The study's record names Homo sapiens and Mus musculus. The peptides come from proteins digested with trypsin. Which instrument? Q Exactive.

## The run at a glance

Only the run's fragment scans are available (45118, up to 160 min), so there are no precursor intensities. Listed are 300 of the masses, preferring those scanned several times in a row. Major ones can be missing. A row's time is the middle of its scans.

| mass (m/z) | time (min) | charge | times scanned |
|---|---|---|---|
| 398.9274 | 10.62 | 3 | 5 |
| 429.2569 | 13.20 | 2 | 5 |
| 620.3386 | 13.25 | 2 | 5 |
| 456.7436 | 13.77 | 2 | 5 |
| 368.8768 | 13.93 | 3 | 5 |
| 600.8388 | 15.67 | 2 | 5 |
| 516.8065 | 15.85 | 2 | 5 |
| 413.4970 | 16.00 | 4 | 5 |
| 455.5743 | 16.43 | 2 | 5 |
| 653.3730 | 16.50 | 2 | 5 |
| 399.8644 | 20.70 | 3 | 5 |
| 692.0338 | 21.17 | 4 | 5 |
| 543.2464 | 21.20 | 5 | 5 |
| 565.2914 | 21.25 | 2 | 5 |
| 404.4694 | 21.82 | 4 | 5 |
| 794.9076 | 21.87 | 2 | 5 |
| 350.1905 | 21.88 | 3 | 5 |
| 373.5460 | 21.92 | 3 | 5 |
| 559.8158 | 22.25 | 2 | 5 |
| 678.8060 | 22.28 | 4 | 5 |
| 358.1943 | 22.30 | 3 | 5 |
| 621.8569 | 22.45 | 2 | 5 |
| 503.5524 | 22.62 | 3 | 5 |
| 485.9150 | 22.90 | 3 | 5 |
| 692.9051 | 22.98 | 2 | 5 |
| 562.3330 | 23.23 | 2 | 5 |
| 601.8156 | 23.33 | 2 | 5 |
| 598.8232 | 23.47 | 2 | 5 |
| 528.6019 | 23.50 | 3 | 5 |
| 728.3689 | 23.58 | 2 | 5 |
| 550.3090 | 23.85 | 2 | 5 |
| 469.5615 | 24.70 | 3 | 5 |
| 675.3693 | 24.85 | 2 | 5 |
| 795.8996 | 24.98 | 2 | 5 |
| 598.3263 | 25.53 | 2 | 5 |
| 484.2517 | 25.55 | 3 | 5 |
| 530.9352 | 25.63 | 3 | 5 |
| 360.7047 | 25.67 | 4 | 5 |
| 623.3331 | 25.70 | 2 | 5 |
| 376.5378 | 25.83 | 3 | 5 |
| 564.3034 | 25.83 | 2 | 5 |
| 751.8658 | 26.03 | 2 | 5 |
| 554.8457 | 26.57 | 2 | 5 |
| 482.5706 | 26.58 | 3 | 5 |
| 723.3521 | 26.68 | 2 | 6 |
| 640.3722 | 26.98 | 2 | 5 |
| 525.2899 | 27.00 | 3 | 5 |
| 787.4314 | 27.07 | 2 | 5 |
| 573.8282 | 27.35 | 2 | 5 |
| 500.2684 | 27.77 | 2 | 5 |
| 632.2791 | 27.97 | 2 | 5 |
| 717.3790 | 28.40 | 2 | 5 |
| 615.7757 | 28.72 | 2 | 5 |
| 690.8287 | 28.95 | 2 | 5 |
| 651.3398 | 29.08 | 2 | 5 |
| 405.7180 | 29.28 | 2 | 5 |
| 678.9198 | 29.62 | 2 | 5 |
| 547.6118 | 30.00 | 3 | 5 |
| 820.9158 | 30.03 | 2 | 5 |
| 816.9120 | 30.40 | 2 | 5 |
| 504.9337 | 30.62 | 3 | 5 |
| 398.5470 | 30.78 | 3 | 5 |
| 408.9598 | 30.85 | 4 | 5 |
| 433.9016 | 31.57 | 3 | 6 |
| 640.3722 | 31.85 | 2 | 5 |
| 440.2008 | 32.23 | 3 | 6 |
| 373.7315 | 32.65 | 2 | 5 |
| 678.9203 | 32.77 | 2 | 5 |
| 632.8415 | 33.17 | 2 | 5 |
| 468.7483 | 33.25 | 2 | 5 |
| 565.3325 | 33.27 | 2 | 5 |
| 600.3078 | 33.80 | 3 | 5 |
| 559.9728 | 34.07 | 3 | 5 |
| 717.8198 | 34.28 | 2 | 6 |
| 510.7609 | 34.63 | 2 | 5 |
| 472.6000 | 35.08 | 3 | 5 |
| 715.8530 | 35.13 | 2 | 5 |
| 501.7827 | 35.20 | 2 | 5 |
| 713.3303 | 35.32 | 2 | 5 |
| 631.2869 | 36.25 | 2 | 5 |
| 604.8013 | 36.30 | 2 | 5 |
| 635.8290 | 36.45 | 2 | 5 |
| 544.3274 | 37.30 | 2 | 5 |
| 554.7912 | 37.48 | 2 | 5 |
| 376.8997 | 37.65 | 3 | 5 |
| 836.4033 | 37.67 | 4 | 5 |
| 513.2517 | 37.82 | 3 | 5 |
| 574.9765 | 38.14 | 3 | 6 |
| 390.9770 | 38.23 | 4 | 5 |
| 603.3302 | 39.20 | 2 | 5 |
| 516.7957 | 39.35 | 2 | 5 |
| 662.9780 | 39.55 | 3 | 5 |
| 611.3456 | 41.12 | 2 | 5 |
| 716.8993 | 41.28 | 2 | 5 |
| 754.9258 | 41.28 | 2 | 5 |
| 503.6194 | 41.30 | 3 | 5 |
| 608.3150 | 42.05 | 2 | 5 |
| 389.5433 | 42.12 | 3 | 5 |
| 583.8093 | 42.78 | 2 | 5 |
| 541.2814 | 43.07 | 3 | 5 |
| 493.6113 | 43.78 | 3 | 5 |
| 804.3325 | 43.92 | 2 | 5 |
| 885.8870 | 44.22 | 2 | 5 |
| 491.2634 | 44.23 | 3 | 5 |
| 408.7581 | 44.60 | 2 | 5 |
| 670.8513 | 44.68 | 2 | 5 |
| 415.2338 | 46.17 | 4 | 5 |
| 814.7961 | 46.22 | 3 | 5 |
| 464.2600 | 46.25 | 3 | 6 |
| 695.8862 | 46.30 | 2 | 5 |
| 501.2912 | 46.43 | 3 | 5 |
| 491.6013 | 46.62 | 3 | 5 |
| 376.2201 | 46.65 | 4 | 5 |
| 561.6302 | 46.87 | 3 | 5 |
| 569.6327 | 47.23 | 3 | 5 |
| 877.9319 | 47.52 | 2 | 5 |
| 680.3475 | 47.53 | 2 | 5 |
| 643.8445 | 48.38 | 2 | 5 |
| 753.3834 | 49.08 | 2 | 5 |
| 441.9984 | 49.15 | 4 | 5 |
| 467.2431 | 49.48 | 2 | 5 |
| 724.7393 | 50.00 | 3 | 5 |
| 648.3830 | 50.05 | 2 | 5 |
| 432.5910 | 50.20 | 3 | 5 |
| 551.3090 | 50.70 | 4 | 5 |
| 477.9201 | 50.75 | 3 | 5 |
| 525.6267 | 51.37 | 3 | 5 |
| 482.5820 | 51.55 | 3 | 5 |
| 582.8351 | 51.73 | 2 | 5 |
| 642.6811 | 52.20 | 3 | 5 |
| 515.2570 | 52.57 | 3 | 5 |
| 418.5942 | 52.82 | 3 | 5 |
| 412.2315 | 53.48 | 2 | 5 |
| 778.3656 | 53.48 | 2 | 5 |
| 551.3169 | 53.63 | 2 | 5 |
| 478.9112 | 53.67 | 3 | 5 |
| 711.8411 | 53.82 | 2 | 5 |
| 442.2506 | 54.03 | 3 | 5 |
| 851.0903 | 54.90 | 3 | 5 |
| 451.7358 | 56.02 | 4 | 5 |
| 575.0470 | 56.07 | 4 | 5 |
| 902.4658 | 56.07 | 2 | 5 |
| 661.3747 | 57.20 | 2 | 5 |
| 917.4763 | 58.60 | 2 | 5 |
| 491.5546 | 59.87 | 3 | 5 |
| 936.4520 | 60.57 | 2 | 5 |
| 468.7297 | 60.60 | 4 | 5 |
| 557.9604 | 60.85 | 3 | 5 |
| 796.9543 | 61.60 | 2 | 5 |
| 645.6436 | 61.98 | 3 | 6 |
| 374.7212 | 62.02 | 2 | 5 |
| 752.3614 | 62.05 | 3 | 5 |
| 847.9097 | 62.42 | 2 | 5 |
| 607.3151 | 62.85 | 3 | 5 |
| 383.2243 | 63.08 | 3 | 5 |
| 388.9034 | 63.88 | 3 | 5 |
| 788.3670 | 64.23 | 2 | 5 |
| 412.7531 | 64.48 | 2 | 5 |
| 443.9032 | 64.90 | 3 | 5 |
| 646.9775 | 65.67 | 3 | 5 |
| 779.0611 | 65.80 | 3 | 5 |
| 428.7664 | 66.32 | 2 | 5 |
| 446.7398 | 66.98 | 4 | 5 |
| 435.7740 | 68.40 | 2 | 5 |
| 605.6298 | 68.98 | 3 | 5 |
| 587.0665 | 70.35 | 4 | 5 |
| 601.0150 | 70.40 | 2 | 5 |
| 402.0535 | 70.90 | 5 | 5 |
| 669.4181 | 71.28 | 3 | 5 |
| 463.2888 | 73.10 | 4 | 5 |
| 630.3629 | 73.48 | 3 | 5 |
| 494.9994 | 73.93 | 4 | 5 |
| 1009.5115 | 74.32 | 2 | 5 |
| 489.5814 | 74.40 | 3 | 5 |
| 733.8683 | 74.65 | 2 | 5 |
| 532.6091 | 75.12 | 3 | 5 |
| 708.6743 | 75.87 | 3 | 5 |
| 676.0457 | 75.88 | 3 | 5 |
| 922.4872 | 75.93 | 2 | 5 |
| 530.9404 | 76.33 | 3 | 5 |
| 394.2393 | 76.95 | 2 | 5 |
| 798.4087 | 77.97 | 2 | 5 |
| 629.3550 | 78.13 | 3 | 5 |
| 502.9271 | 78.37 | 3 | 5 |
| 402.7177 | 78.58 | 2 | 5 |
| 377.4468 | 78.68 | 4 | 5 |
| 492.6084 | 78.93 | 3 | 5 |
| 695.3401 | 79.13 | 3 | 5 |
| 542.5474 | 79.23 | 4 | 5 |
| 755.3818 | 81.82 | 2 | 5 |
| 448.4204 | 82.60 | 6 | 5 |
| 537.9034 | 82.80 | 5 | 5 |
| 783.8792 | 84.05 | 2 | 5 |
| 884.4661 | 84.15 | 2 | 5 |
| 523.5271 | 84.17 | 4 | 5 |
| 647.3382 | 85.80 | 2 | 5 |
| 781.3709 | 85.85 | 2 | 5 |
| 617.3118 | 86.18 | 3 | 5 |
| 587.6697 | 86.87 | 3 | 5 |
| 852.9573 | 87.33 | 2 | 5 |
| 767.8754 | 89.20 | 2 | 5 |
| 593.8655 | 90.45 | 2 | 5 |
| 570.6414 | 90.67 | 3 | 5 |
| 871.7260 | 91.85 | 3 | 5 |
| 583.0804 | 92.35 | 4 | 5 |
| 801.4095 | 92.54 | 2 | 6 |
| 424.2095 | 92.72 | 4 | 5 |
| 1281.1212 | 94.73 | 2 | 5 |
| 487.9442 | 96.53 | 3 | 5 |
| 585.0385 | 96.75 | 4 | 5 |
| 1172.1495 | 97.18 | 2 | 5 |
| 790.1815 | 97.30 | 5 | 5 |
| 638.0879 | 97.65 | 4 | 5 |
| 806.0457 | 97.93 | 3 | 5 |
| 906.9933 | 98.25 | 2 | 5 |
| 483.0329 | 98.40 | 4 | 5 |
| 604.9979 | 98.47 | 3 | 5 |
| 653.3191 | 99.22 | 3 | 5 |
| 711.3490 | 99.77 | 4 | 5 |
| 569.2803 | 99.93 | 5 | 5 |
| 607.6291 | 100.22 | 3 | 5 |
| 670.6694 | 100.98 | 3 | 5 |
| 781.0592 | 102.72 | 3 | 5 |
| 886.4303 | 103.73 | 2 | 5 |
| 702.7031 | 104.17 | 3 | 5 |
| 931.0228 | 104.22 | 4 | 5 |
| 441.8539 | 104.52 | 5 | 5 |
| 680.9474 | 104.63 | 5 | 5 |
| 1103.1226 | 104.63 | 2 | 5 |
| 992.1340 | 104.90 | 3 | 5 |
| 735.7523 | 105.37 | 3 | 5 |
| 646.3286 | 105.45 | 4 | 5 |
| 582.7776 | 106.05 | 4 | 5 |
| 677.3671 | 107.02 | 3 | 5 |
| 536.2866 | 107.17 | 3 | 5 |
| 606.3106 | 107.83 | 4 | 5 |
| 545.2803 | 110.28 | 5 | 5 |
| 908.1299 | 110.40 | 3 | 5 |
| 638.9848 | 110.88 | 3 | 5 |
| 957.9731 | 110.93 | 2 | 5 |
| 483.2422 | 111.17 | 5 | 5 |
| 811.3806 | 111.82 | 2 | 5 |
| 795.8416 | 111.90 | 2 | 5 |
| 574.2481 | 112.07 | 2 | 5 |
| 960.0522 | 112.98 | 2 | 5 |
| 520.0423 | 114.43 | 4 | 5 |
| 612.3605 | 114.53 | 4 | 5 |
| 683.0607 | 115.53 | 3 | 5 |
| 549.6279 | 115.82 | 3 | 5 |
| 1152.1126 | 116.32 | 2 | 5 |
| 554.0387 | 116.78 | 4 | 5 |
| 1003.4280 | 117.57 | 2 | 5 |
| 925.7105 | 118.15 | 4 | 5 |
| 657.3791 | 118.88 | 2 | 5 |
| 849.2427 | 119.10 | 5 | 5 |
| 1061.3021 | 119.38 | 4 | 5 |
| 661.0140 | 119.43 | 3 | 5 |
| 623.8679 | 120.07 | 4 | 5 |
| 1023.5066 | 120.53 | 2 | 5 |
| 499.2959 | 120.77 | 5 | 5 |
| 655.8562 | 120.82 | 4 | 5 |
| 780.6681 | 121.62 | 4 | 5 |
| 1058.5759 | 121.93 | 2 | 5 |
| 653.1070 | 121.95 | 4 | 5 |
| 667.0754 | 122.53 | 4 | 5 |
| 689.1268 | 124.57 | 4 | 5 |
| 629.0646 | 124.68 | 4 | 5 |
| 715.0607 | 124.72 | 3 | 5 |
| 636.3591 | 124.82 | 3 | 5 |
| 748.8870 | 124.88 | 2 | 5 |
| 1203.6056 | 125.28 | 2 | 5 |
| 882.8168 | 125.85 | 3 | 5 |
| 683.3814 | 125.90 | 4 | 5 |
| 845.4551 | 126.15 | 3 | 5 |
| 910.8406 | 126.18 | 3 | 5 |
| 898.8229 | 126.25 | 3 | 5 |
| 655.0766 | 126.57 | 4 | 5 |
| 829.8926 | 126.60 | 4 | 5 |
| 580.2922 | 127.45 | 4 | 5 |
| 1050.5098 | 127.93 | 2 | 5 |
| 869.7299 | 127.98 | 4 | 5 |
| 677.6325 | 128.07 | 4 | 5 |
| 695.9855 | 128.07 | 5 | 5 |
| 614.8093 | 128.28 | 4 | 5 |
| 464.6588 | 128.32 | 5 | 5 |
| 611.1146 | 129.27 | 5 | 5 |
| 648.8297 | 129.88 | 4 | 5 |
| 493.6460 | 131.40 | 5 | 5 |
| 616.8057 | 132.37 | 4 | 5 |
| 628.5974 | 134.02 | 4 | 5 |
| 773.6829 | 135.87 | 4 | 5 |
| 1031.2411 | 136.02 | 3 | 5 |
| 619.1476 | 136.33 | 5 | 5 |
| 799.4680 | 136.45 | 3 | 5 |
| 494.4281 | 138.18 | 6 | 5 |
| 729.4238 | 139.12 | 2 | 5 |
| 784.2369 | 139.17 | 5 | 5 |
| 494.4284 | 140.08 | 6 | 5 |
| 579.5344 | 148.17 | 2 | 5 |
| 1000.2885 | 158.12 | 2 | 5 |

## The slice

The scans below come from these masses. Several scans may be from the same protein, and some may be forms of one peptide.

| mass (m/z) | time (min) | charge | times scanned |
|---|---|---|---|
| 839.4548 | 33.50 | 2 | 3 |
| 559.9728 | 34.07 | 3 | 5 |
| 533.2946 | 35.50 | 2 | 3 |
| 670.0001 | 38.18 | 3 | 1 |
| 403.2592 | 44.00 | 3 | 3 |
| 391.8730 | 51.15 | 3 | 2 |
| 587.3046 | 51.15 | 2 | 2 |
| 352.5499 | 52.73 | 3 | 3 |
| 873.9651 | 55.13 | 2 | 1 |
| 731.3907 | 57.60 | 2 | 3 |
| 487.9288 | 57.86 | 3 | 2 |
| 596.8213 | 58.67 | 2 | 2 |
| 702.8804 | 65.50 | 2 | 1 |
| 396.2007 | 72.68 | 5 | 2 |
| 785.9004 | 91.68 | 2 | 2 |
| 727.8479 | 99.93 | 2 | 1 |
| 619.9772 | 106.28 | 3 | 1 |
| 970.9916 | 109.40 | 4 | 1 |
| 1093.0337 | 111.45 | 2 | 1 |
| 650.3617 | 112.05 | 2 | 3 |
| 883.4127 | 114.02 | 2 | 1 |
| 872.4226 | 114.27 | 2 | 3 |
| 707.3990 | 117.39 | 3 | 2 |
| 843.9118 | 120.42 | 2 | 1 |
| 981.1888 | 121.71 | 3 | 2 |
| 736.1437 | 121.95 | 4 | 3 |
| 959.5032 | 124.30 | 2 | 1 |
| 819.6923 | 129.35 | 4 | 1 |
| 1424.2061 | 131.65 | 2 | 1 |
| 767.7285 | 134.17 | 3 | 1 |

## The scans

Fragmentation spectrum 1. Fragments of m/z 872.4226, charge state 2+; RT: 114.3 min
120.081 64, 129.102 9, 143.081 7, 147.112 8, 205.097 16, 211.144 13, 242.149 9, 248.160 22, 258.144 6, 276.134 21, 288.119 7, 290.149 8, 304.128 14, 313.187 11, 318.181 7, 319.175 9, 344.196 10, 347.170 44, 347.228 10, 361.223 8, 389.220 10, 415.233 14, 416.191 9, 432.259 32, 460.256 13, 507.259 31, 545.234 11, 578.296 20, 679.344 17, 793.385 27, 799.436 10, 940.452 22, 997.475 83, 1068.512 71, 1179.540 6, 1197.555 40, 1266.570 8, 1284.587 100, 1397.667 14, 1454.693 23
Ions assigned: 147.11 is y1 +K, 248.16 is y2 +T, 347.23 is y3 +V, 507.26 is y4 +C[Carbamidomethyl], 578.30 is y5 +A, 679.34 is y6 +T, 793.39 is y7 +N, 940.45 is y8 +F, 997.48 is y9 +G, 1068.51 is y10 +A, 1197.56 is y11 +E, 1284.59 is y12 +S, 1397.67 is y13 +L, 1454.69 is y14 +G, 143.08 is b2 +AA, 290.15 is b3 +F, 347.17 is b4 +G, 460.26 is b5 +L, 129.10 is y1-H2O, 1179.54 is y11-H2O, 1266.57 is y12-H2O, 319.18 is a4, 432.26 is a5, 205.10 is internal FG, 258.14 is internal GLS, 276.13 is internal AFG, 288.12 is internal SEA, 318.18 is internal FGL, 389.22 is internal AFGL, 120.08 is imm. F
Assignment: AAFGLSEAGFNTAC[Carbamidomethyl]VTK - near certain
From: Succinate dehydrogenase [ubiquinone] flavoprotein subunit, mitochondrial (SDHA, P31040)

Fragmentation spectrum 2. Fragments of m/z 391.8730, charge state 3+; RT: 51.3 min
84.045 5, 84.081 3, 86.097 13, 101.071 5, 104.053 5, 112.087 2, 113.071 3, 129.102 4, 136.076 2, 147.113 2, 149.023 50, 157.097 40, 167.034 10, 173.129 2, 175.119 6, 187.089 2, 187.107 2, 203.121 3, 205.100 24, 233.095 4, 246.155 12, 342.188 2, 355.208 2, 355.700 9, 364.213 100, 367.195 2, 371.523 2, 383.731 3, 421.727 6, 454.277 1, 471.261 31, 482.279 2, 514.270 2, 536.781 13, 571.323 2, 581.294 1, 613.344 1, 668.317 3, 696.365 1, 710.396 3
Ions assigned: 175.12 is y1 +R, 246.16 is y2 +A, 364.21 is y6^2, 421.73 is y7^2 +D, 471.26 is y8^2 +V, 536.78 is y9^2 +M, 233.10 is b2 +TM, 514.27 is y4-NH3, 613.34 is y5-NH3, 710.40 is y6-NH3, 355.21 is y6-H2O^2, 355.70 is y6-NH3^2, 205.10 is a2, 84.05 is imm. E-H2O, 104.05 is imm. M, 112.09 is imm. R-NH3
Assignment: TMVDPVREAR - near certain
From: Surfeit locus protein 1 (SURF1, Q15526)

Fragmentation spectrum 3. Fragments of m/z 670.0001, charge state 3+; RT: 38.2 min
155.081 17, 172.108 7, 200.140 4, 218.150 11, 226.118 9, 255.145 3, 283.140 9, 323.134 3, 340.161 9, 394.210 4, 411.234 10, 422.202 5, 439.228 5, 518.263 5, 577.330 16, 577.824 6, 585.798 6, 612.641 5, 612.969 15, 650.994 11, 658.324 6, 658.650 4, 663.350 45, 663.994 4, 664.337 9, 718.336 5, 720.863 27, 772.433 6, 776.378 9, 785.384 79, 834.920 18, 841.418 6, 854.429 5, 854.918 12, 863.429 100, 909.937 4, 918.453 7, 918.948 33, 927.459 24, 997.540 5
Ions assigned: 772.43 is y7, 997.54 is y9 +PQ, 577.33 is y10^2 +R, 663.35 is y12^2 +GD, 720.86 is y13^2 +D, 785.38 is y14^2 +E, 834.92 is y15^2 +V, 863.43 is y16^2 +G, 927.46 is y17^2 +Q, 650.99 is y18^3 +P, 155.08 is b2 +GP, 283.14 is b3 +Q, 340.16 is b4 +G, 439.23 is b5 +V, 776.38 is y14-H2O^2, 854.43 is y16-H2O^2, 854.92 is y16-NH3^2, 918.45 is y17-H2O^2, 918.95 is y17-NH3^2, 323.13 is b4-NH3, 422.20 is b5-NH3, 255.15 is a3, 411.23 is a5, 663.99 is prec-H2O^3, 226.12 is internal PQ
Assignment: GPQGVEDGDRPQPSSKTPR - near certain
From: Corrinoid adenosyltransferase MMAB (MMAB, Q96EY8)

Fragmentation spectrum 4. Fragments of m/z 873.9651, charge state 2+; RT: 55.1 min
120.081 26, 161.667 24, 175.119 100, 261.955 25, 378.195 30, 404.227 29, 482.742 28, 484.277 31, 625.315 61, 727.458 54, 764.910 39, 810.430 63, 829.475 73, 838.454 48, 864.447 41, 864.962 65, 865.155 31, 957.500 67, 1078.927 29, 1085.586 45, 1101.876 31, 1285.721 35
Ions assigned: 175.12 is y1 +R, 625.32 is y6, 810.43 is y8 +GK, 957.50 is y9 +F, 1085.59 is y10 +K, 1285.72 is y12 +SL, 120.08 is imm. F
Assignment: AFGGQSLKFGKGGQAHR picked at isotope +1 - very likely
From: Succinate dehydrogenase [ubiquinone] flavoprotein subunit, mitochondrial (SDHA, P31040)

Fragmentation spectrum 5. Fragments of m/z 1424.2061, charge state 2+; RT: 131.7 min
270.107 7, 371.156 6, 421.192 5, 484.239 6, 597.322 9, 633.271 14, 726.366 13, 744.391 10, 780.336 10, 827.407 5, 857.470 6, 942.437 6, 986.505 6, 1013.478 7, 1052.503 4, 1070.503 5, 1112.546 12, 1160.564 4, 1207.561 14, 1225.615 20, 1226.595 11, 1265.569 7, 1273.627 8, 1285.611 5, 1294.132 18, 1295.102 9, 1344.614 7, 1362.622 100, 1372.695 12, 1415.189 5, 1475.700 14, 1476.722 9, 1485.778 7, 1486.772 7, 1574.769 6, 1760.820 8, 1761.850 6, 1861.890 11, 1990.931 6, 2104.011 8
Ions assigned: 421.19 is y3 +QHH, 633.27 is y5 +PD, 780.34 is y6 +F, 1265.57 is y10, 1362.62 is y11 +P, 1475.70 is y12 +I, 1574.77 is y13 +V, 1760.82 is y15 +GE, 1861.89 is y16 +T, 1990.93 is y17 +E, 2104.01 is y18 +L, 1052.50 is y18^2, 1294.13 is y23^2, 744.39 is b7, 857.47 is b8 +L, 986.51 is b9 +E, 1273.63 is b12 +TGE, 1372.70 is b13 +V, 1485.78 is b14 +I, 1344.61 is y11-H2O, 1285.61 is y23-NH3^2, 1415.19 is prec-H2O^2, 270.11 is internal PGD, 371.16 is internal PGDT, 484.24 is internal PGDTI, 597.32 is internal PGDTIL, 1486.77 is b14 13C
Assignment: IFPGDTILETGEVIPPMKEFPDQHH - near certain
From: NADH dehydrogenase [ubiquinone] 1 beta subcomplex subunit 6 (NDUFB6, O95139)

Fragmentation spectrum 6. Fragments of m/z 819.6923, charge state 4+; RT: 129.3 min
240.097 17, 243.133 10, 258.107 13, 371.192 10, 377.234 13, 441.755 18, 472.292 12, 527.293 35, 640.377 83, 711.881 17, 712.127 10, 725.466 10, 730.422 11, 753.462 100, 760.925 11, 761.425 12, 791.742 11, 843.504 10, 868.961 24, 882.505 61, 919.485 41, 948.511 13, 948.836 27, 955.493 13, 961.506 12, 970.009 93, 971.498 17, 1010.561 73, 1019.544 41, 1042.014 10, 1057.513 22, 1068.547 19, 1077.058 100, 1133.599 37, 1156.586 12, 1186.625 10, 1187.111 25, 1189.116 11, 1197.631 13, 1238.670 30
Ions assigned: 711.88 is y13^2, 761.43 is y14^2 +V, 243.13 is b2 +IQ[Deamidated]
Assignment: IQ[Deamidated]VNDLLVEVDGTSLVGVTQSFAASVLRNTK picked at isotope +1 - long shot; or IQVN[Deamidated]DLLVEVDGTSLVGVTQSFAASVLRNTK picked at isotope +1 - long shot
From: Neurabin-2 (PPP1R9B, Q96SB3), if the peptide is right

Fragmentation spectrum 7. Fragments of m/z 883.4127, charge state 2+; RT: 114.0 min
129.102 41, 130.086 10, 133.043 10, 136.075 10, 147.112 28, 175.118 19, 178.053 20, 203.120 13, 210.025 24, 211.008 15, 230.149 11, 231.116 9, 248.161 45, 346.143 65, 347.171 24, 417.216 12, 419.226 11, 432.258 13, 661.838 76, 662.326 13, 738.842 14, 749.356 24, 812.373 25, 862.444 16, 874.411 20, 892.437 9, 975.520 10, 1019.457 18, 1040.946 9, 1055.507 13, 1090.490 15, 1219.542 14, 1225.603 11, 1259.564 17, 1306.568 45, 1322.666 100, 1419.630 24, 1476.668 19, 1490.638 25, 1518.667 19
Ions assigned: no ion series assigned
Assignment: none found

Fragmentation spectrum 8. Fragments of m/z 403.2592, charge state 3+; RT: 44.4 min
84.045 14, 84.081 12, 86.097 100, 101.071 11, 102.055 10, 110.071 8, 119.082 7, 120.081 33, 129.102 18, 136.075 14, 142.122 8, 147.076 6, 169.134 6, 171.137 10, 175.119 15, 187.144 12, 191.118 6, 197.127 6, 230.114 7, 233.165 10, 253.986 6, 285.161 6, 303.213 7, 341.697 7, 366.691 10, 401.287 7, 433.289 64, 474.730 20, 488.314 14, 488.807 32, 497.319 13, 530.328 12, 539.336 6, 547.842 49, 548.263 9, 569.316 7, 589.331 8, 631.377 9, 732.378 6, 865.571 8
Ions assigned: 175.12 is y1 +R, 865.57 is y7, 433.29 is y7^2, 497.32 is y8^2 +Q, 547.84 is y9^2 +T, 539.34 is y4-NH3, 488.81 is y8-NH3^2, 197.13 is b2-H2O, 187.14 is a2, 230.11 is internal TQ, 84.05 is imm. Q-NH3, 84.08 is imm. K-NH3, 86.10 is imm. L/I, 101.07 is imm. Q
Assignment: ITQPVLKRPR - very likely
From: Ribosome assembly protein METTL17, mitochondrial (METTL17, Q9H7H0)

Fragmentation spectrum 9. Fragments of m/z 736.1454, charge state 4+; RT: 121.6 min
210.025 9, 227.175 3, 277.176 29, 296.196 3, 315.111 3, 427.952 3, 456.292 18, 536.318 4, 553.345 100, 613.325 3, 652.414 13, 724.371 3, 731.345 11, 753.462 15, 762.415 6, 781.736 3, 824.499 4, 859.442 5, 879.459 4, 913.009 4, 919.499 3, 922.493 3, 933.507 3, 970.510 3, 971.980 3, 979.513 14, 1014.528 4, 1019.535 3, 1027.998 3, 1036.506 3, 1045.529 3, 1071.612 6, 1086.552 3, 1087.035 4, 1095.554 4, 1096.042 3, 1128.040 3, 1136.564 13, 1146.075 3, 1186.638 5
Ions assigned: 456.29 is y4, 553.35 is y5 +P, 277.18 is y5^2, 652.41 is y6 +V, 753.46 is y7 +T, 824.50 is y8 +A, 762.42 is b6, 1071.61 is b9 +PVI, 536.32 is b9^2, 1186.64 is b10 +D, 979.51 is b17^2, 296.20 is b3-H2O, 970.51 is b17-H2O^2, 1136.56 is b20-H2O^2
Assignment: VTLEYRPVIDKTLNEADC[Carbamidomethyl]ATVPPAIR - very likely
From: Succinate dehydrogenase [ubiquinone] flavoprotein subunit, mitochondrial (SDHA, P31040)

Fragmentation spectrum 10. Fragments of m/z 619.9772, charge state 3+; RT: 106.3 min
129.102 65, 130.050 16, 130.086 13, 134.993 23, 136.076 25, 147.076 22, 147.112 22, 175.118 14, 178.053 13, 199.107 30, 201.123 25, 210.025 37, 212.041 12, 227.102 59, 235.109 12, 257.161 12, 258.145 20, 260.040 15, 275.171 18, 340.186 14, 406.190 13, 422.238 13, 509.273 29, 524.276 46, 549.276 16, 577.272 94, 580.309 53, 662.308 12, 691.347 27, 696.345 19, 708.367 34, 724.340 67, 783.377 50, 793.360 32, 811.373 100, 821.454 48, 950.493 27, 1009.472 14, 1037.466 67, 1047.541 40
Ions assigned: 147.11 is y1 +K, 275.17 is y2 +Q, 422.24 is y3 +F, 509.27 is y4 +S, 580.31 is y5 +A, 708.37 is y6 +Q, 821.45 is y7 +L, 950.49 is y8 +E, 1047.54 is y9 +P, 524.28 is y9^2, 577.27 is b5, 724.34 is b6 +F, 811.37 is b7 +S, 406.19 is b7^2, 1037.47 is b9 +PE, 129.10 is y1-H2O, 130.09 is y1-NH3, 257.16 is y2-H2O, 258.15 is y2-NH3, 691.35 is y6-NH3, 793.36 is b7-H2O, 783.38 is b14-H2O^2, 549.28 is a5, 696.35 is a6, 1009.47 is a9, 199.11 is internal PE-CO, 227.10 is internal PE, 235.11 is internal FS, 340.19 is internal PEL
Assignment: RFGSEFSPELQASFQK - near certain
From: Hemoglobin fetal subunit beta (P02081, Bos taurus) (or a close relative), a common contaminant

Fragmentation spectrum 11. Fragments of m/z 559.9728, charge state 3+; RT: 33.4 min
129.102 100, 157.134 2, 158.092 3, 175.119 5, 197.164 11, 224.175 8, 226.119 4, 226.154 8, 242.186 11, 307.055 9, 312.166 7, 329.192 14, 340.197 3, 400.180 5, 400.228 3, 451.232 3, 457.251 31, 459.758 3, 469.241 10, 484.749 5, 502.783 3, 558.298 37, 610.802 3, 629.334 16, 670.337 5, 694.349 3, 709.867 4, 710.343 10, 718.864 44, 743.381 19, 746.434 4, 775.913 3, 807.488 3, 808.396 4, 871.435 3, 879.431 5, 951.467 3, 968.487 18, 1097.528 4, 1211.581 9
Ions assigned: 175.12 is y1 +R, 329.19 is y3 +PG, 400.23 is y4 +A, 457.25 is y5 +G, 558.30 is y6 +T, 629.33 is y7 +A, 743.38 is y8 +N, 871.44 is y9 +Q, 968.49 is y10 +P, 484.75 is y10^2, 1097.53 is y11 +E, 1211.58 is y12 +N, 670.34 is y13^2 +K, 718.86 is y14^2 +P, 242.19 is b2 +KL, 158.09 is y1-NH3, 312.17 is y3-NH3, 951.47 is y10-NH3, 710.34 is y14-NH3^2, 224.18 is b2-H2O, 459.76 is b8-NH3^2, 226.12 is internal PQ, 226.15 is internal PK, 340.20 is internal PKN, 469.24 is internal PKNE, 694.35 is internal PKNEPQ
Assignment: KLPKNEPQNATGAPGR - near certain
From: Ras-related protein Rab-5C (RAB5C, P51148)

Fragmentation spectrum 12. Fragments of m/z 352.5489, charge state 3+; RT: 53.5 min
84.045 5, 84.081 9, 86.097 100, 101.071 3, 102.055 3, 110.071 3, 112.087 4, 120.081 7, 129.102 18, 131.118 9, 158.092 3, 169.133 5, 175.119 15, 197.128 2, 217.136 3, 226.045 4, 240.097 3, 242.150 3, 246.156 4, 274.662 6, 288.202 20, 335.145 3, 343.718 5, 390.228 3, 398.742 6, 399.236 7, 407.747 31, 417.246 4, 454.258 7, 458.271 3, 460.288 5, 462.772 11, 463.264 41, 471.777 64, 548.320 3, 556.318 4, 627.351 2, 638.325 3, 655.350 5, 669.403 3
Ions assigned: 175.12 is y1 +R, 288.20 is y2 +L, 417.25 is y3 +E, 343.72 is y5^2 +LR, 407.75 is y6^2 +Q, 471.78 is y7^2 +Q, 242.15 is b2 +LQ, 158.09 is y1-NH3, 399.24 is y3-H2O, 556.32 is y4-NH3, 669.40 is y5-NH3, 398.74 is y6-H2O^2, 462.77 is y7-H2O^2, 463.26 is y7-NH3^2, 84.05 is imm. E-H2O, 86.10 is imm. L/I, 101.07 is imm. Q, 102.06 is imm. E, 112.09 is imm. R-NH3
Assignment: LQQLRELR - near certain
From: NADH dehydrogenase [ubiquinone] 1 beta subcomplex subunit 6 (NDUFB6, O95139)

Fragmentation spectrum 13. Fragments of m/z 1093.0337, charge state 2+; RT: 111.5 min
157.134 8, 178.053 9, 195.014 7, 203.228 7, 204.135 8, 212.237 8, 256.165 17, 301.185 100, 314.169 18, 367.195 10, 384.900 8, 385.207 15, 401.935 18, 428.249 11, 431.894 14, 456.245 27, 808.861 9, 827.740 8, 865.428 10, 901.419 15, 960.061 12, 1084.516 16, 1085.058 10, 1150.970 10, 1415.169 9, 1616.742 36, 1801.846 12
Ions assigned: no ion series assigned
Assignment: no peptide assigned

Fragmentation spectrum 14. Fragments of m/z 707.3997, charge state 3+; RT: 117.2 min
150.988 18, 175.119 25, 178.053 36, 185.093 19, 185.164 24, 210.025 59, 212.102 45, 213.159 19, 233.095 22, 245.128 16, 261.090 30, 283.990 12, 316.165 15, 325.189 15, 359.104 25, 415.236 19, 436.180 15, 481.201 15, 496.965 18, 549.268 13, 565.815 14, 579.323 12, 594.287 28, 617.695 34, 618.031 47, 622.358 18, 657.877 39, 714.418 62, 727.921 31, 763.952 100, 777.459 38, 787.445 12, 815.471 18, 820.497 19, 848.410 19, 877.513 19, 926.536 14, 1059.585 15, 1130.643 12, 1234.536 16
Ions assigned: 175.12 is y1 +R, 1059.59 is y10, 565.82 is y11^2 +A, 622.36 is y12^2 +L, 657.88 is y13^2 +A, 714.42 is y14^2 +I, 763.95 is y15^2 +V, 820.50 is y16^2 +I, 877.51 is y17^2 +N, 617.70 is y18^3 +P, 481.20 is b5, 594.29 is b6 +I, 325.19 is internal PNI, 618.03 is y18^3 13C
Assignment: [Gln->pyro-Glu]-QASPNIVIALAGNKADLASKR - very likely
From: Ras-related protein Rab-5C (RAB5C, P51148)

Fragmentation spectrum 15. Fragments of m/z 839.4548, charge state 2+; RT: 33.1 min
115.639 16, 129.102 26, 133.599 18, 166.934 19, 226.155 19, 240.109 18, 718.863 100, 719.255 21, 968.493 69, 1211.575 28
The same neutral mass as scan 11, in a different charge state and at about the same time. Recurring here: that scan's y10, y12 and y14^2.
Ions assigned: 968.49 is y10, 1211.58 is y12 +NE, 718.86 is y14^2 +PK, 226.16 is internal PK
Assignment: KLPKNEPQNATGAPGR - toss-up
From: Ras-related protein Rab-5C (RAB5C, P51148), if the peptide is right

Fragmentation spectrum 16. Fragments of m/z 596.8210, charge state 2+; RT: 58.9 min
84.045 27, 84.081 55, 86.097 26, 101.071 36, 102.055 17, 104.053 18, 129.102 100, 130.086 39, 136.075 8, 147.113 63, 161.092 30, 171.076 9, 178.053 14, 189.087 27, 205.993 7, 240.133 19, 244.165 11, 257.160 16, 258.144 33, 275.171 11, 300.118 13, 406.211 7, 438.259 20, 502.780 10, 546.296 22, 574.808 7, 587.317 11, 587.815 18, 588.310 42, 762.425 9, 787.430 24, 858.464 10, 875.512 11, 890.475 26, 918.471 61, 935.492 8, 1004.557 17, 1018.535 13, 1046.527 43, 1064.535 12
Ions assigned: 147.11 is y1 +K, 275.17 is y2 +Q, 406.21 is y3 +M, 762.43 is y6 +RLS, 875.51 is y7 +L, 438.26 is y7^2, 1004.56 is y8 +E, 502.78 is y8^2, 546.30 is y9^2 +S, 189.09 is b2 +TS, 587.32 is b5 +ELR, 787.43 is b7 +LS, 918.47 is b8 +M, 1046.53 is b9 +Q, 129.10 is y1-H2O, 130.09 is y1-NH3, 257.16 is y2-H2O, 258.14 is y2-NH3, 171.08 is b2-H2O, 300.12 is b3-H2O, 161.09 is a2, 890.48 is a8, 1018.54 is a9, 587.82 is prec-H2O^2, 588.31 is prec-NH3^2, 84.05 is imm. E-H2O, 84.08 is imm. K-NH3, 86.10 is imm. L/I, 101.07 is imm. Q, 102.06 is imm. E, 104.05 is imm. M
Assignment: TSELRLSMQK - near certain
From: Succinate dehydrogenase [ubiquinone] flavoprotein subunit, mitochondrial (SDHA, P31040)

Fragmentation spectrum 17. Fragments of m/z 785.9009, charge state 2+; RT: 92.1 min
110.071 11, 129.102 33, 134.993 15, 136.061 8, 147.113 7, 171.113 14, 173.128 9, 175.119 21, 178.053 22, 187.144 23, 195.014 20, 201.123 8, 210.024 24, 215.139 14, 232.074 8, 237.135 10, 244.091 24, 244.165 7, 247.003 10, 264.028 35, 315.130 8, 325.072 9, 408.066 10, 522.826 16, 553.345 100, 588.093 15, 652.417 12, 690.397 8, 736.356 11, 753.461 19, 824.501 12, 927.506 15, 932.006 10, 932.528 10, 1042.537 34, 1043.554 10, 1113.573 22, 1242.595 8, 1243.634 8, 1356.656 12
Relative to scan 9, this peptide measures about 1370.77 Da lighter. Recurring here: scan 9's y5, y6, y7 and y8.
Ions assigned: 175.12 is y1 +R, 553.35 is y5, 652.42 is y6 +V, 753.46 is y7 +T, 824.50 is y8 +A, 927.51 is y9 +C, 1042.54 is y10 +D, 1113.57 is y11 +A, 1356.66 is y13 +NE, 215.14 is b2 +TL, 187.14 is a2, 173.13 is internal TV-CO, 201.12 is internal TV, 244.09 is internal NE, 315.13 is internal NEA
Assignment: TLNEADCATVPPAIR - near certain
From: Succinate dehydrogenase [ubiquinone] flavoprotein subunit, mitochondrial (SDHA, P31040)

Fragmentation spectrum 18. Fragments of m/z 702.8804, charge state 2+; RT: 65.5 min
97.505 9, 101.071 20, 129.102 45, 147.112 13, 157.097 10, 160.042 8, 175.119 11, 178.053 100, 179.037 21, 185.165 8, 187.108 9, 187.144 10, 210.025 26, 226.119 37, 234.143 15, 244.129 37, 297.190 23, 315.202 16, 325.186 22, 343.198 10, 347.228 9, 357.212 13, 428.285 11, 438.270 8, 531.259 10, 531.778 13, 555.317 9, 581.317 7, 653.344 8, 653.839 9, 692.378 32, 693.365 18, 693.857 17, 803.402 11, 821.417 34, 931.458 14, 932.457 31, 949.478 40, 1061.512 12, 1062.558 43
Ions assigned: 147.11 is y1 +K, 234.14 is y2 +S, 347.23 is y3 +I, 692.38 is y7, 821.42 is y8 +E, 949.48 is y9 +Q, 1062.56 is y10 +L, 531.78 is y10^2, 581.32 is y11^2 +V, 653.34 is y13^2 +GS, 157.10 is b2 +VG, 244.13 is b3 +S, 343.20 is b4 +V, 803.40 is y8-H2O, 931.46 is y9-H2O, 932.46 is y9-NH3, 226.12 is b3-H2O, 325.19 is b4-H2O, 438.27 is b5-H2O, 129.10 is a2, 315.20 is a4, 187.11 is internal SV, 357.21 is internal GSVL, 101.07 is imm. Q
Assignment: VGSVLQEGCGKISK - near certain
From: Succinate dehydrogenase [ubiquinone] flavoprotein subunit, mitochondrial (SDHA, P31040)

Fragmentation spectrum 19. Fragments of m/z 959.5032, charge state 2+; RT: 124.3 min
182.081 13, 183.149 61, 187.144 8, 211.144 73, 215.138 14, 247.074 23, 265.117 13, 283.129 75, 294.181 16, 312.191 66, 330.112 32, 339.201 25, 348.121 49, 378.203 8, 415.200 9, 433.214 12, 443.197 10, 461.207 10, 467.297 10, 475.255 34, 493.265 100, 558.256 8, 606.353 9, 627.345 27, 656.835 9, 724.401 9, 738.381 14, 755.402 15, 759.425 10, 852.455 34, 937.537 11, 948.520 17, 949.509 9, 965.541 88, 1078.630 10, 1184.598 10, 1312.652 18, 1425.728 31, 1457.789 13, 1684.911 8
Ions assigned: 182.08 is y1 +Y, 283.13 is y2 +T, 493.27 is y4 +PL, 606.35 is y5 +I, 1457.79 is y12, 247.07 is b2 +MD, 348.12 is b3 +T, 461.21 is b4 +L, 558.26 is b5 +P, 1184.60 is b10, 1312.65 is b11 +Q, 656.84 is b11^2, 1425.73 is b12 +I, 265.12 is y2-H2O, 378.20 is y3-H2O, 475.26 is y4-H2O, 330.11 is b3-H2O, 443.20 is b4-H2O, 433.21 is a4, 183.15 is internal LP-CO, 187.14 is internal TL-CO, 211.14 is internal LP, 215.14 is internal TL, 294.18 is internal TLP-H2O, 312.19 is internal TLP, 339.20 is internal PIQ, 467.30 is internal PIQK, 724.40 is internal PIQKQE
Assignment: MDTLPIQKQEQIPLTY - near certain
From: Metalloendopeptidase OMA1, mitochondrial (OMA1, Q96E52)

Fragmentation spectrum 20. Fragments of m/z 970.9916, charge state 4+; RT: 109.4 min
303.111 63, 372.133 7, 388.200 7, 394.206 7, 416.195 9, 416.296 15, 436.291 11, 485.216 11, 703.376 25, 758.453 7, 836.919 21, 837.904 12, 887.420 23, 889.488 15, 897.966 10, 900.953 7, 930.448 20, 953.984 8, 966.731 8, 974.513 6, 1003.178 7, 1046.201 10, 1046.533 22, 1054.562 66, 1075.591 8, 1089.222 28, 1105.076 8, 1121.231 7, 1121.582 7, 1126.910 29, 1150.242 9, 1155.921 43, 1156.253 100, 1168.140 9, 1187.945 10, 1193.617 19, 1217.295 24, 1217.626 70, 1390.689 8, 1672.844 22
Ions assigned: 416.30 is y3 +KLR, 758.45 is y6 +NLD, 889.49 is y7 +M, 1075.59 is y9 +SV, 1390.69 is y12 +GEE, 1672.84 is y15 +PNA, 836.92 is y15^2, 900.95 is y16^2 +K, 1054.56 is y19^2 +PPI, 703.38 is y19^3, 1168.14 is y21^2 +KV, 1003.18 is y27^3, 1046.20 is y28^3 +E, 1089.22 is y29^3 +E, 1126.91 is y30^3 +I, 1155.92 is y31^3 +S, 1193.62 is y32^3 +L, 1217.30 is y33^3 +A, 303.11 is b3 +AC[Carbamidomethyl]A, 416.20 is b4 +L, 887.42 is b16^2, 1105.08 is b20^2, 485.22 is b5-H2O, 388.20 is a4, 966.73 is prec-NH3^4, 436.29 is internal PPIK, 1046.53 is y28^3 13C, 1156.25 is y31^3 13C, 1217.63 is y33^3 13C
Assignment: AC[Carbamidomethyl]ALSIEESC[Carbamidomethyl]RPGDKVPPIKPNAGEESVMNLDKLR - very likely
From: Succinate dehydrogenase [ubiquinone] flavoprotein subunit, mitochondrial (SDHA, P31040)

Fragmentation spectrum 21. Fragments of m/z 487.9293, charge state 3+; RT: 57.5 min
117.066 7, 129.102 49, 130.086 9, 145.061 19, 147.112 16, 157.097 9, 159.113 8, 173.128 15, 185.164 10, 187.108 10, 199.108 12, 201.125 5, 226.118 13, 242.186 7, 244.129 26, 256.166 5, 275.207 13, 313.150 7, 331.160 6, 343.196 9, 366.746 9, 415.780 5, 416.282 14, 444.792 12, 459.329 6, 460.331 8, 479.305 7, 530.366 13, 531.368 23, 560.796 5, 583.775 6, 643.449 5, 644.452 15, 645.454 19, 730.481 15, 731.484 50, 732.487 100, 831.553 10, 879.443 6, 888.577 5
Compared with scan 18, the neutral mass is about 57.02 Da heavier. The peaks in common include scan 18's b2, b3, b4 and y1.
Ions assigned: 147.11 is y1 +K, 157.10 is b2 +VG, 244.13 is b3 +S, 343.20 is b4 +V, 130.09 is y1-NH3, 226.12 is b3-H2O, 129.10 is a2
Assignment: VGSVLQEGC[Carbamidomethyl]GKISK - very likely
From: Succinate dehydrogenase [ubiquinone] flavoprotein subunit, mitochondrial (SDHA, P31040)
Another precursor seems to contribute: SGVSLAALKK (2+, m/z 487.31): 145.06 is b2, 275.21 is y2, 331.16 is b4, 459.33 is y4, 530.37 is y5, 643.45 is y6, 730.48 is y7

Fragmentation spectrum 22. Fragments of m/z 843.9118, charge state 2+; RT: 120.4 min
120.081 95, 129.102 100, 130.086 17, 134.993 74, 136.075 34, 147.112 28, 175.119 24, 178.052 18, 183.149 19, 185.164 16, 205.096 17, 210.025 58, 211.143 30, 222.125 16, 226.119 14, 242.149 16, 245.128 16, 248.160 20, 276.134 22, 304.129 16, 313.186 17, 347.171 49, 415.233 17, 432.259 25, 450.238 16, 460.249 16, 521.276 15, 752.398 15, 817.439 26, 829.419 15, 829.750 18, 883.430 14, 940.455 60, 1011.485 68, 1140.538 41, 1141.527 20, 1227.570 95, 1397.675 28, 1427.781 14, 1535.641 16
Against scan 1, the neutral mass is about 57.02 Da lighter. Shared peaks include scan 1's b4, b5, y1 and y2. Moved by the same mass: that scan's y4 to 450.24, y5 to 521.28, y8 to 883.43, y9 to 940.46, y10 to 1011.49.
Ions assigned: 147.11 is y1 +K, 248.16 is y2 +T, 450.24 is y4 +CV, 521.28 is y5 +A, 883.43 is y8 +FNT, 940.46 is y9 +G, 1011.49 is y10 +A, 1140.54 is y11 +E, 1227.57 is y12 +S, 1397.68 is y14 +GL, 347.17 is b4, 460.25 is b5 +L, 129.10 is y1-H2O, 130.09 is y1-NH3, 432.26 is a5, 205.10 is internal FG, 276.13 is internal AFG, 120.08 is imm. F
Assignment: AAFGLSEAGFNTACVTK - near certain
From: Succinate dehydrogenase [ubiquinone] flavoprotein subunit, mitochondrial (SDHA, P31040)

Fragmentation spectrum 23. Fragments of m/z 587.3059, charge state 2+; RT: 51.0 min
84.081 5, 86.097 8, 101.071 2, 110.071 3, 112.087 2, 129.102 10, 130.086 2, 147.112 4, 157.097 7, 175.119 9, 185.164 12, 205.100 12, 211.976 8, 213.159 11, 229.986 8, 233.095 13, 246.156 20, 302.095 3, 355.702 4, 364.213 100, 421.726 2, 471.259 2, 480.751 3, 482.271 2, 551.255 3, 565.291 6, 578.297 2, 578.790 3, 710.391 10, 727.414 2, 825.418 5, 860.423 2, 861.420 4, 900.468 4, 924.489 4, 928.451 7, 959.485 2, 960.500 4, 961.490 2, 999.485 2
Same neutral mass as scan 2, at another charge and at about the same time. The peaks in common include scan 2's b2, y1, y2, y6^2, y7^2 and y8^2.
Ions assigned: 175.12 is y1 +R, 246.16 is y2 +A, 727.41 is y6, 364.21 is y6^2, 421.73 is y7^2 +D, 471.26 is y8^2 +V, 233.10 is b2 +TM, 928.45 is b8, 999.49 is b9 +A, 710.39 is y6-NH3, 355.70 is y6-NH3^2, 825.42 is y7-NH3, 924.49 is y8-NH3, 205.10 is a2, 578.30 is prec-H2O^2, 578.79 is prec-NH3^2, 482.27 is internal PVRE, 112.09 is imm. R-NH3
Assignment: TMVDPVREAR - near certain
From: Surfeit locus protein 1 (SURF1, Q15526)

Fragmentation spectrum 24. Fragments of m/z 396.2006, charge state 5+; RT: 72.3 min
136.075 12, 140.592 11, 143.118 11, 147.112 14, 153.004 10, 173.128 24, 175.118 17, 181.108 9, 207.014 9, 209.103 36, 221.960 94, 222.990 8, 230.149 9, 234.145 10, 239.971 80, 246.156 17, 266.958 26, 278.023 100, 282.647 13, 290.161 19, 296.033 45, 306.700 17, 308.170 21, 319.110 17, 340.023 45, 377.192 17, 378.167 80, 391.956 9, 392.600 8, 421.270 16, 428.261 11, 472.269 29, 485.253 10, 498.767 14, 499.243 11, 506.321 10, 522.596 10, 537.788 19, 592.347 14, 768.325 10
Ions assigned: no ion series assigned
Assignment: no confident match

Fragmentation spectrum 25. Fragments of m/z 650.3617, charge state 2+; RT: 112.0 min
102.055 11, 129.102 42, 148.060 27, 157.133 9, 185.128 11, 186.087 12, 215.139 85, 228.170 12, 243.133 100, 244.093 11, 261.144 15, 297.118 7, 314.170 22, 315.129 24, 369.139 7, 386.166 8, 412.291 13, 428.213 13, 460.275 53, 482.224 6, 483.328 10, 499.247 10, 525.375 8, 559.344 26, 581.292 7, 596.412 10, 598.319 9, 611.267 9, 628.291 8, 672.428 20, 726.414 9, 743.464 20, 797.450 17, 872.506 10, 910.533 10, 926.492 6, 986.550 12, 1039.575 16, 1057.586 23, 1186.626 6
Ions assigned: 148.06 is y1 +E, 261.14 is y2 +L, 460.28 is y4 +KA, 559.34 is y5 +V, 672.43 is y6 +L, 743.46 is y7 +A, 872.51 is y8 +E, 986.55 is y9 +N, 1057.59 is y10 +A, 1186.63 is y11 +E, 243.13 is b2 +IE, 314.17 is b3 +A, 428.21 is b4 +N, 628.29 is b6 +EA, 1039.58 is b10, 611.27 is b6-NH3, 215.14 is a2, 157.13 is internal AL-CO, 185.13 is internal AL, 186.09 is internal AN, 228.17 is internal VK, 244.09 is internal NE, 297.12 is internal EAN-H2O, 315.13 is internal EAN, 386.17 is internal ANEA, 412.29 is internal ALVK, 102.06 is imm. E
Assignment: IEANEALVKALE - near certain
From: ATP synthase F(1) complex subunit delta, mitochondrial (ATP5F1D, P30049)

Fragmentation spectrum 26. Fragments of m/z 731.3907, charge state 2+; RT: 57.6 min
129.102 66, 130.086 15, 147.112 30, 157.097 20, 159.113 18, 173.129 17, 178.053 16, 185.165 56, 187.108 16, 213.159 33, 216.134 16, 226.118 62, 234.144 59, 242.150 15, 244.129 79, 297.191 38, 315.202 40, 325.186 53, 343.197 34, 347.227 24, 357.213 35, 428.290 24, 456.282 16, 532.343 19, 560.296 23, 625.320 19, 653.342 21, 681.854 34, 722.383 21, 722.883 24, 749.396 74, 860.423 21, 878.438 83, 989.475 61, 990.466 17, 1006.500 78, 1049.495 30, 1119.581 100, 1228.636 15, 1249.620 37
The same neutral mass as scan 21, in a different charge state and at about the same time. The peaks in common include that scan's b2, b3, b4 and y1.
Ions assigned: 147.11 is y1 +K, 234.14 is y2 +S, 347.23 is y3 +I, 532.34 is y5 +GK, 749.40 is y7 +GC[Carbamidomethyl], 878.44 is y8 +E, 1006.50 is y9 +Q, 1119.58 is y10 +L, 560.30 is y10^2, 653.34 is y12^2 +SV, 681.85 is y13^2 +G, 157.10 is b2 +VG, 244.13 is b3 +S, 343.20 is b4 +V, 456.28 is b5 +L, 1228.64 is b12, 130.09 is y1-NH3, 860.42 is y8-H2O, 989.48 is y9-NH3, 226.12 is b3-H2O, 325.19 is b4-H2O, 129.10 is a2, 216.13 is a3, 315.20 is a4, 722.38 is prec-H2O^2, 159.11 is internal SV-CO, 185.17 is internal VL-CO, 187.11 is internal SV, 213.16 is internal VL, 242.15 is internal LQ, 357.21 is internal GSVL, 722.88 is prec-H2O^2 13C
Assignment: VGSVLQEGC[Carbamidomethyl]GKISK - near certain
From: Succinate dehydrogenase [ubiquinone] flavoprotein subunit, mitochondrial (SDHA, P31040)

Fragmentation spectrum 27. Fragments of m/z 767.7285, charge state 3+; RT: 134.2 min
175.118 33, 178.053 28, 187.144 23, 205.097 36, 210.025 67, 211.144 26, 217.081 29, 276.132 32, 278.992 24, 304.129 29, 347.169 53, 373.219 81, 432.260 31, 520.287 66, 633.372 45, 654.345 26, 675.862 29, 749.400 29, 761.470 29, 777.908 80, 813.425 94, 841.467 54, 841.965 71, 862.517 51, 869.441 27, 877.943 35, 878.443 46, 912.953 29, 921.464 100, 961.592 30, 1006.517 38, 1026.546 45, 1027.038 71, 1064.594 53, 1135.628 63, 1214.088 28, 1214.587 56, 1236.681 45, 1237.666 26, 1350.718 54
Compared with scan 1, this peptide measures about 557.33 Da heavier. Recurring here: scan 1's b4. Moved by the same mass: that scan's y4 to 1064.59 (y9 here), y5 to 1135.63 (y10 here), y6 to 1236.68 (y11 here), y7 to 1350.72 (y12 here).
Ions assigned: 175.12 is y1 +R, 373.22 is y3 +PT, 520.29 is y4 +F, 633.37 is y5 +L, 761.47 is y6 +K, 862.52 is y7 +T, 961.59 is y8 +V, 1064.59 is y9 +C, 1135.63 is y10 +A, 1236.68 is y11 +T, 1350.72 is y12 +N, 675.86 is y12^2, 749.40 is y13^2 +F, 777.91 is y14^2 +G, 813.43 is y15^2 +A, 877.94 is y16^2 +E, 921.46 is y17^2 +S, 1006.52 is y19^2 +GL, 347.17 is b4, 869.44 is y16-NH3^2, 912.95 is y17-NH3^2, 205.10 is internal FG, 217.08 is internal SE, 276.13 is internal AFG, 878.44 is y16^2 13C
Assignment: AAFGLSEAGFNTACVTKLFPTR - near certain
From: Succinate dehydrogenase [ubiquinone] flavoprotein subunit, mitochondrial (SDHA, P31040)

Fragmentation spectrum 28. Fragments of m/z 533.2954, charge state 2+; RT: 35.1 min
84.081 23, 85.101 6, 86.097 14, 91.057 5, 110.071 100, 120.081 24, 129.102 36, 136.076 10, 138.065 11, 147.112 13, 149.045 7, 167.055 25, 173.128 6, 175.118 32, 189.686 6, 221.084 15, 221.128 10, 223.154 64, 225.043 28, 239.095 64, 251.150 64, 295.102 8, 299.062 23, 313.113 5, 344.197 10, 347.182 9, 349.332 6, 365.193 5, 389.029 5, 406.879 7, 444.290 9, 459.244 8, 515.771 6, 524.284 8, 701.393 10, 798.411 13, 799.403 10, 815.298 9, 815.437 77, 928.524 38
Ions assigned: 175.12 is y1 +R, 444.29 is y4 +VAV, 701.39 is y6 +QE, 815.44 is y7 +N, 928.52 is y8 +L, 251.15 is b2 +HL, 365.19 is b3 +N, 798.41 is y7-NH3, 347.18 is b3-H2O, 223.15 is a2, 524.28 is prec-H2O^2, 86.10 is imm. L/I, 110.07 is imm. H
Assignment: HLNQEVAVR - near certain
From: Cytochrome c oxidase assembly protein COX18, mitochondrial (COX18, Q8N8Q8)

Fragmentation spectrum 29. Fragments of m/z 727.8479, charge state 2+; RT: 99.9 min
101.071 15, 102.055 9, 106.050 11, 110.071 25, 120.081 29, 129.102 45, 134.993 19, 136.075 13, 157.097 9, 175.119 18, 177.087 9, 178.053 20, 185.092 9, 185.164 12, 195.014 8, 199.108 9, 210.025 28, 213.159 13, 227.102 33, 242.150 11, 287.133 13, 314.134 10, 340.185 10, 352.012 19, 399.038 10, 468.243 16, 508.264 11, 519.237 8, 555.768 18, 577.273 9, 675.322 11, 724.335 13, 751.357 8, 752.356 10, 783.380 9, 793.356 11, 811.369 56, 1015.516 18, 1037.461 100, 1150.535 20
Compared with scan 10, this peptide measures about 403.23 Da lighter. Recurring here: that scan's b5, b6, b7 and b9.
Ions assigned: 106.05 is y1 +S, 177.09 is y2 +A, 577.27 is b5, 724.34 is b6 +F, 811.37 is b7 +S, 1037.46 is b9 +PE, 519.24 is b9^2, 1150.54 is b10 +L, 675.32 is b12^2 +QA, 287.13 is y3-H2O, 793.36 is b7-H2O, 783.38 is a7, 314.13 is internal SPE, 340.19 is internal PEL, 468.24 is internal PELQ, 101.07 is imm. Q, 102.06 is imm. E, 120.08 is imm. F
Assignment: RFGSEFSPELQAS - near certain
From: Hemoglobin fetal subunit beta (P02081, Bos taurus) (or a close relative), a common contaminant

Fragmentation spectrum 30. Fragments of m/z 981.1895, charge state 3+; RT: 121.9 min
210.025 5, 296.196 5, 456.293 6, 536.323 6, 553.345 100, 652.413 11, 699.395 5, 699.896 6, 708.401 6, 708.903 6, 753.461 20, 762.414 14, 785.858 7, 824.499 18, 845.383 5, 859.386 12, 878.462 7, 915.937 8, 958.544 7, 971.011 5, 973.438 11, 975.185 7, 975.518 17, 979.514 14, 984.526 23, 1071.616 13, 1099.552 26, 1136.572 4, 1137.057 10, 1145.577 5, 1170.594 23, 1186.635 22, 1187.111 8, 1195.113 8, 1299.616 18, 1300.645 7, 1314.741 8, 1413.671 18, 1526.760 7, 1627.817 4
The same neutral mass as scan 9, at another charge and at about the same time. Shared peaks include scan 9's b9^2, b10, b17^2, y4, y5, y6, y7 and y8.
Ions assigned: 456.29 is y4, 553.35 is y5 +P, 652.41 is y6 +V, 753.46 is y7 +T, 824.50 is y8 +A, 984.53 is y9 +C[Carbamidomethyl], 1099.55 is y10 +D, 1170.59 is y11 +A, 1299.62 is y12 +E, 1413.67 is y13 +N, 1526.76 is y14 +L, 1627.82 is y15 +T, 878.46 is y16^2 +K, 762.41 is b6, 958.54 is b8 +PV, 1071.62 is b9 +I, 536.32 is b9^2, 1186.64 is b10 +D, 1314.74 is b11 +K, 708.40 is b12^2 +T, 979.51 is b17^2, 1145.58 is b20^2 +C[Carbamidomethyl]AT, 1195.11 is b21^2 +V, 296.20 is b3-H2O, 699.40 is b12-H2O^2, 699.90 is b12-NH3^2, 971.01 is b17-NH3^2, 1136.57 is b20-H2O^2, 1137.06 is b20-NH3^2, 975.19 is prec-H2O^3, 975.52 is prec-NH3^3, 708.90 is b12^2 13C
Assignment: VTLEYRPVIDKTLNEADC[Carbamidomethyl]ATVPPAIR - near certain
From: Succinate dehydrogenase [ubiquinone] flavoprotein subunit, mitochondrial (SDHA, P31040)

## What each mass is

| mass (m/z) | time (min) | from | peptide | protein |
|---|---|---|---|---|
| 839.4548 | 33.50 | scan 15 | KLPKNEPQNATGAPGR (uncertain) | RAB5C, if the peptide is right |
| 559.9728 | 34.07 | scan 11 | KLPKNEPQNATGAPGR | RAB5C |
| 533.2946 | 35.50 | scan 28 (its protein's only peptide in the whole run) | HLNQEVAVR | COX18 (rests on one peptide) |
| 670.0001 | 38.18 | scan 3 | GPQGVEDGDRPQPSSKTPR | MMAB |
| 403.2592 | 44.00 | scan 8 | ITQPVLKRPR | METTL17 |
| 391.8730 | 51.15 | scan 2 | TMVDPVREAR | SURF1 |
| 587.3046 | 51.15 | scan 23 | TMVDPVREAR | SURF1 |
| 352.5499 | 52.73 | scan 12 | LQQLRELR | NDUFB6 |
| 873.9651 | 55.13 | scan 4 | AFGGQSLKFGKGGQAHR picked at isotope +1 | SDHA |
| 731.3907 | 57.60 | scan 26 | VGSVLQEGC[Carbamidomethyl]GKISK | SDHA |
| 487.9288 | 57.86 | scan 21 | VGSVLQEGC[Carbamidomethyl]GKISK | SDHA |
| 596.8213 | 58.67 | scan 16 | TSELRLSMQK | SDHA |
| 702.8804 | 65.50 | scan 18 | VGSVLQEGCGKISK | SDHA |
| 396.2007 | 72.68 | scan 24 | unknown | - |
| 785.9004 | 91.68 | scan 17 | TLNEADCATVPPAIR | SDHA |
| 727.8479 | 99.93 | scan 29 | RFGSEFSPELQAS | Hemoglobin fetal subunit beta (P02081) of Bos taurus (or a close relative), a contaminant |
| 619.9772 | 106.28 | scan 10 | RFGSEFSPELQASFQK | Hemoglobin fetal subunit beta (P02081) of Bos taurus (or a close relative), a contaminant |
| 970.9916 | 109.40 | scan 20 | AC[Carbamidomethyl]ALSIEESC[Carbamidomethyl]RPGDKVPPIKPNAGEESVMNLDKLR | SDHA |
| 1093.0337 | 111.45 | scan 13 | unknown | - |
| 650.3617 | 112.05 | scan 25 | IEANEALVKALE | ATP5F1D |
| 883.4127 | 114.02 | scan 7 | unknown | - |
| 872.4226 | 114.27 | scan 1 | AAFGLSEAGFNTAC[Carbamidomethyl]VTK | SDHA |
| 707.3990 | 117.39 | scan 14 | [Gln->pyro-Glu]-QASPNIVIALAGNKADLASKR | RAB5C |
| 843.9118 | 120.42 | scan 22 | AAFGLSEAGFNTACVTK | SDHA |
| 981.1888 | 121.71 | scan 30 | VTLEYRPVIDKTLNEADC[Carbamidomethyl]ATVPPAIR | SDHA |
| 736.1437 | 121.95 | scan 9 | VTLEYRPVIDKTLNEADC[Carbamidomethyl]ATVPPAIR | SDHA |
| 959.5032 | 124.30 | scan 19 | MDTLPIQKQEQIPLTY | OMA1 |
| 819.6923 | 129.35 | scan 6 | IQ[Deamidated]VNDLLVEVDGTSLVGVTQSFAASVLRNTK picked at isotope +1 (only a guess) | PPP1R9B, if the peptide is right |
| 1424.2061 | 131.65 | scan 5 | IFPGDTILETGEVIPPMKEFPDQHH | NDUFB6 |
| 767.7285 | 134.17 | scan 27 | AAFGLSEAGFNTACVTKLFPTR | SDHA |

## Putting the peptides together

- Scans 1, 4, 9, 16, 17, 18, 20, 21, 22, 26, 27 and 30: 8 peptides of Succinate dehydrogenase [ubiquinone] flavoprotein subunit, mitochondrial (SDHA, P31040). These scans cover residues 76-97, 172-188, 466-500, 508-517, 528-541 and 637-662 of its 664 residues.
- Scans 5 and 12: 2 peptides of NADH dehydrogenase [ubiquinone] 1 beta subcomplex subunit 6 (NDUFB6, O95139). These scans cover residues 12-19 and 104-128 of its 128 residues.
- Scans 10 and 29: 2 peptides of Hemoglobin fetal subunit beta (P02081, Bos taurus), a common contaminant. These scans cover residues 116-131 of its 145 residues.
- Scans 11 and 14: 2 peptides of Ras-related protein Rab-5C (RAB5C, P51148). These scans cover residues 122-142 and 181-196 of its 216 residues. Scan 15 may belong here too.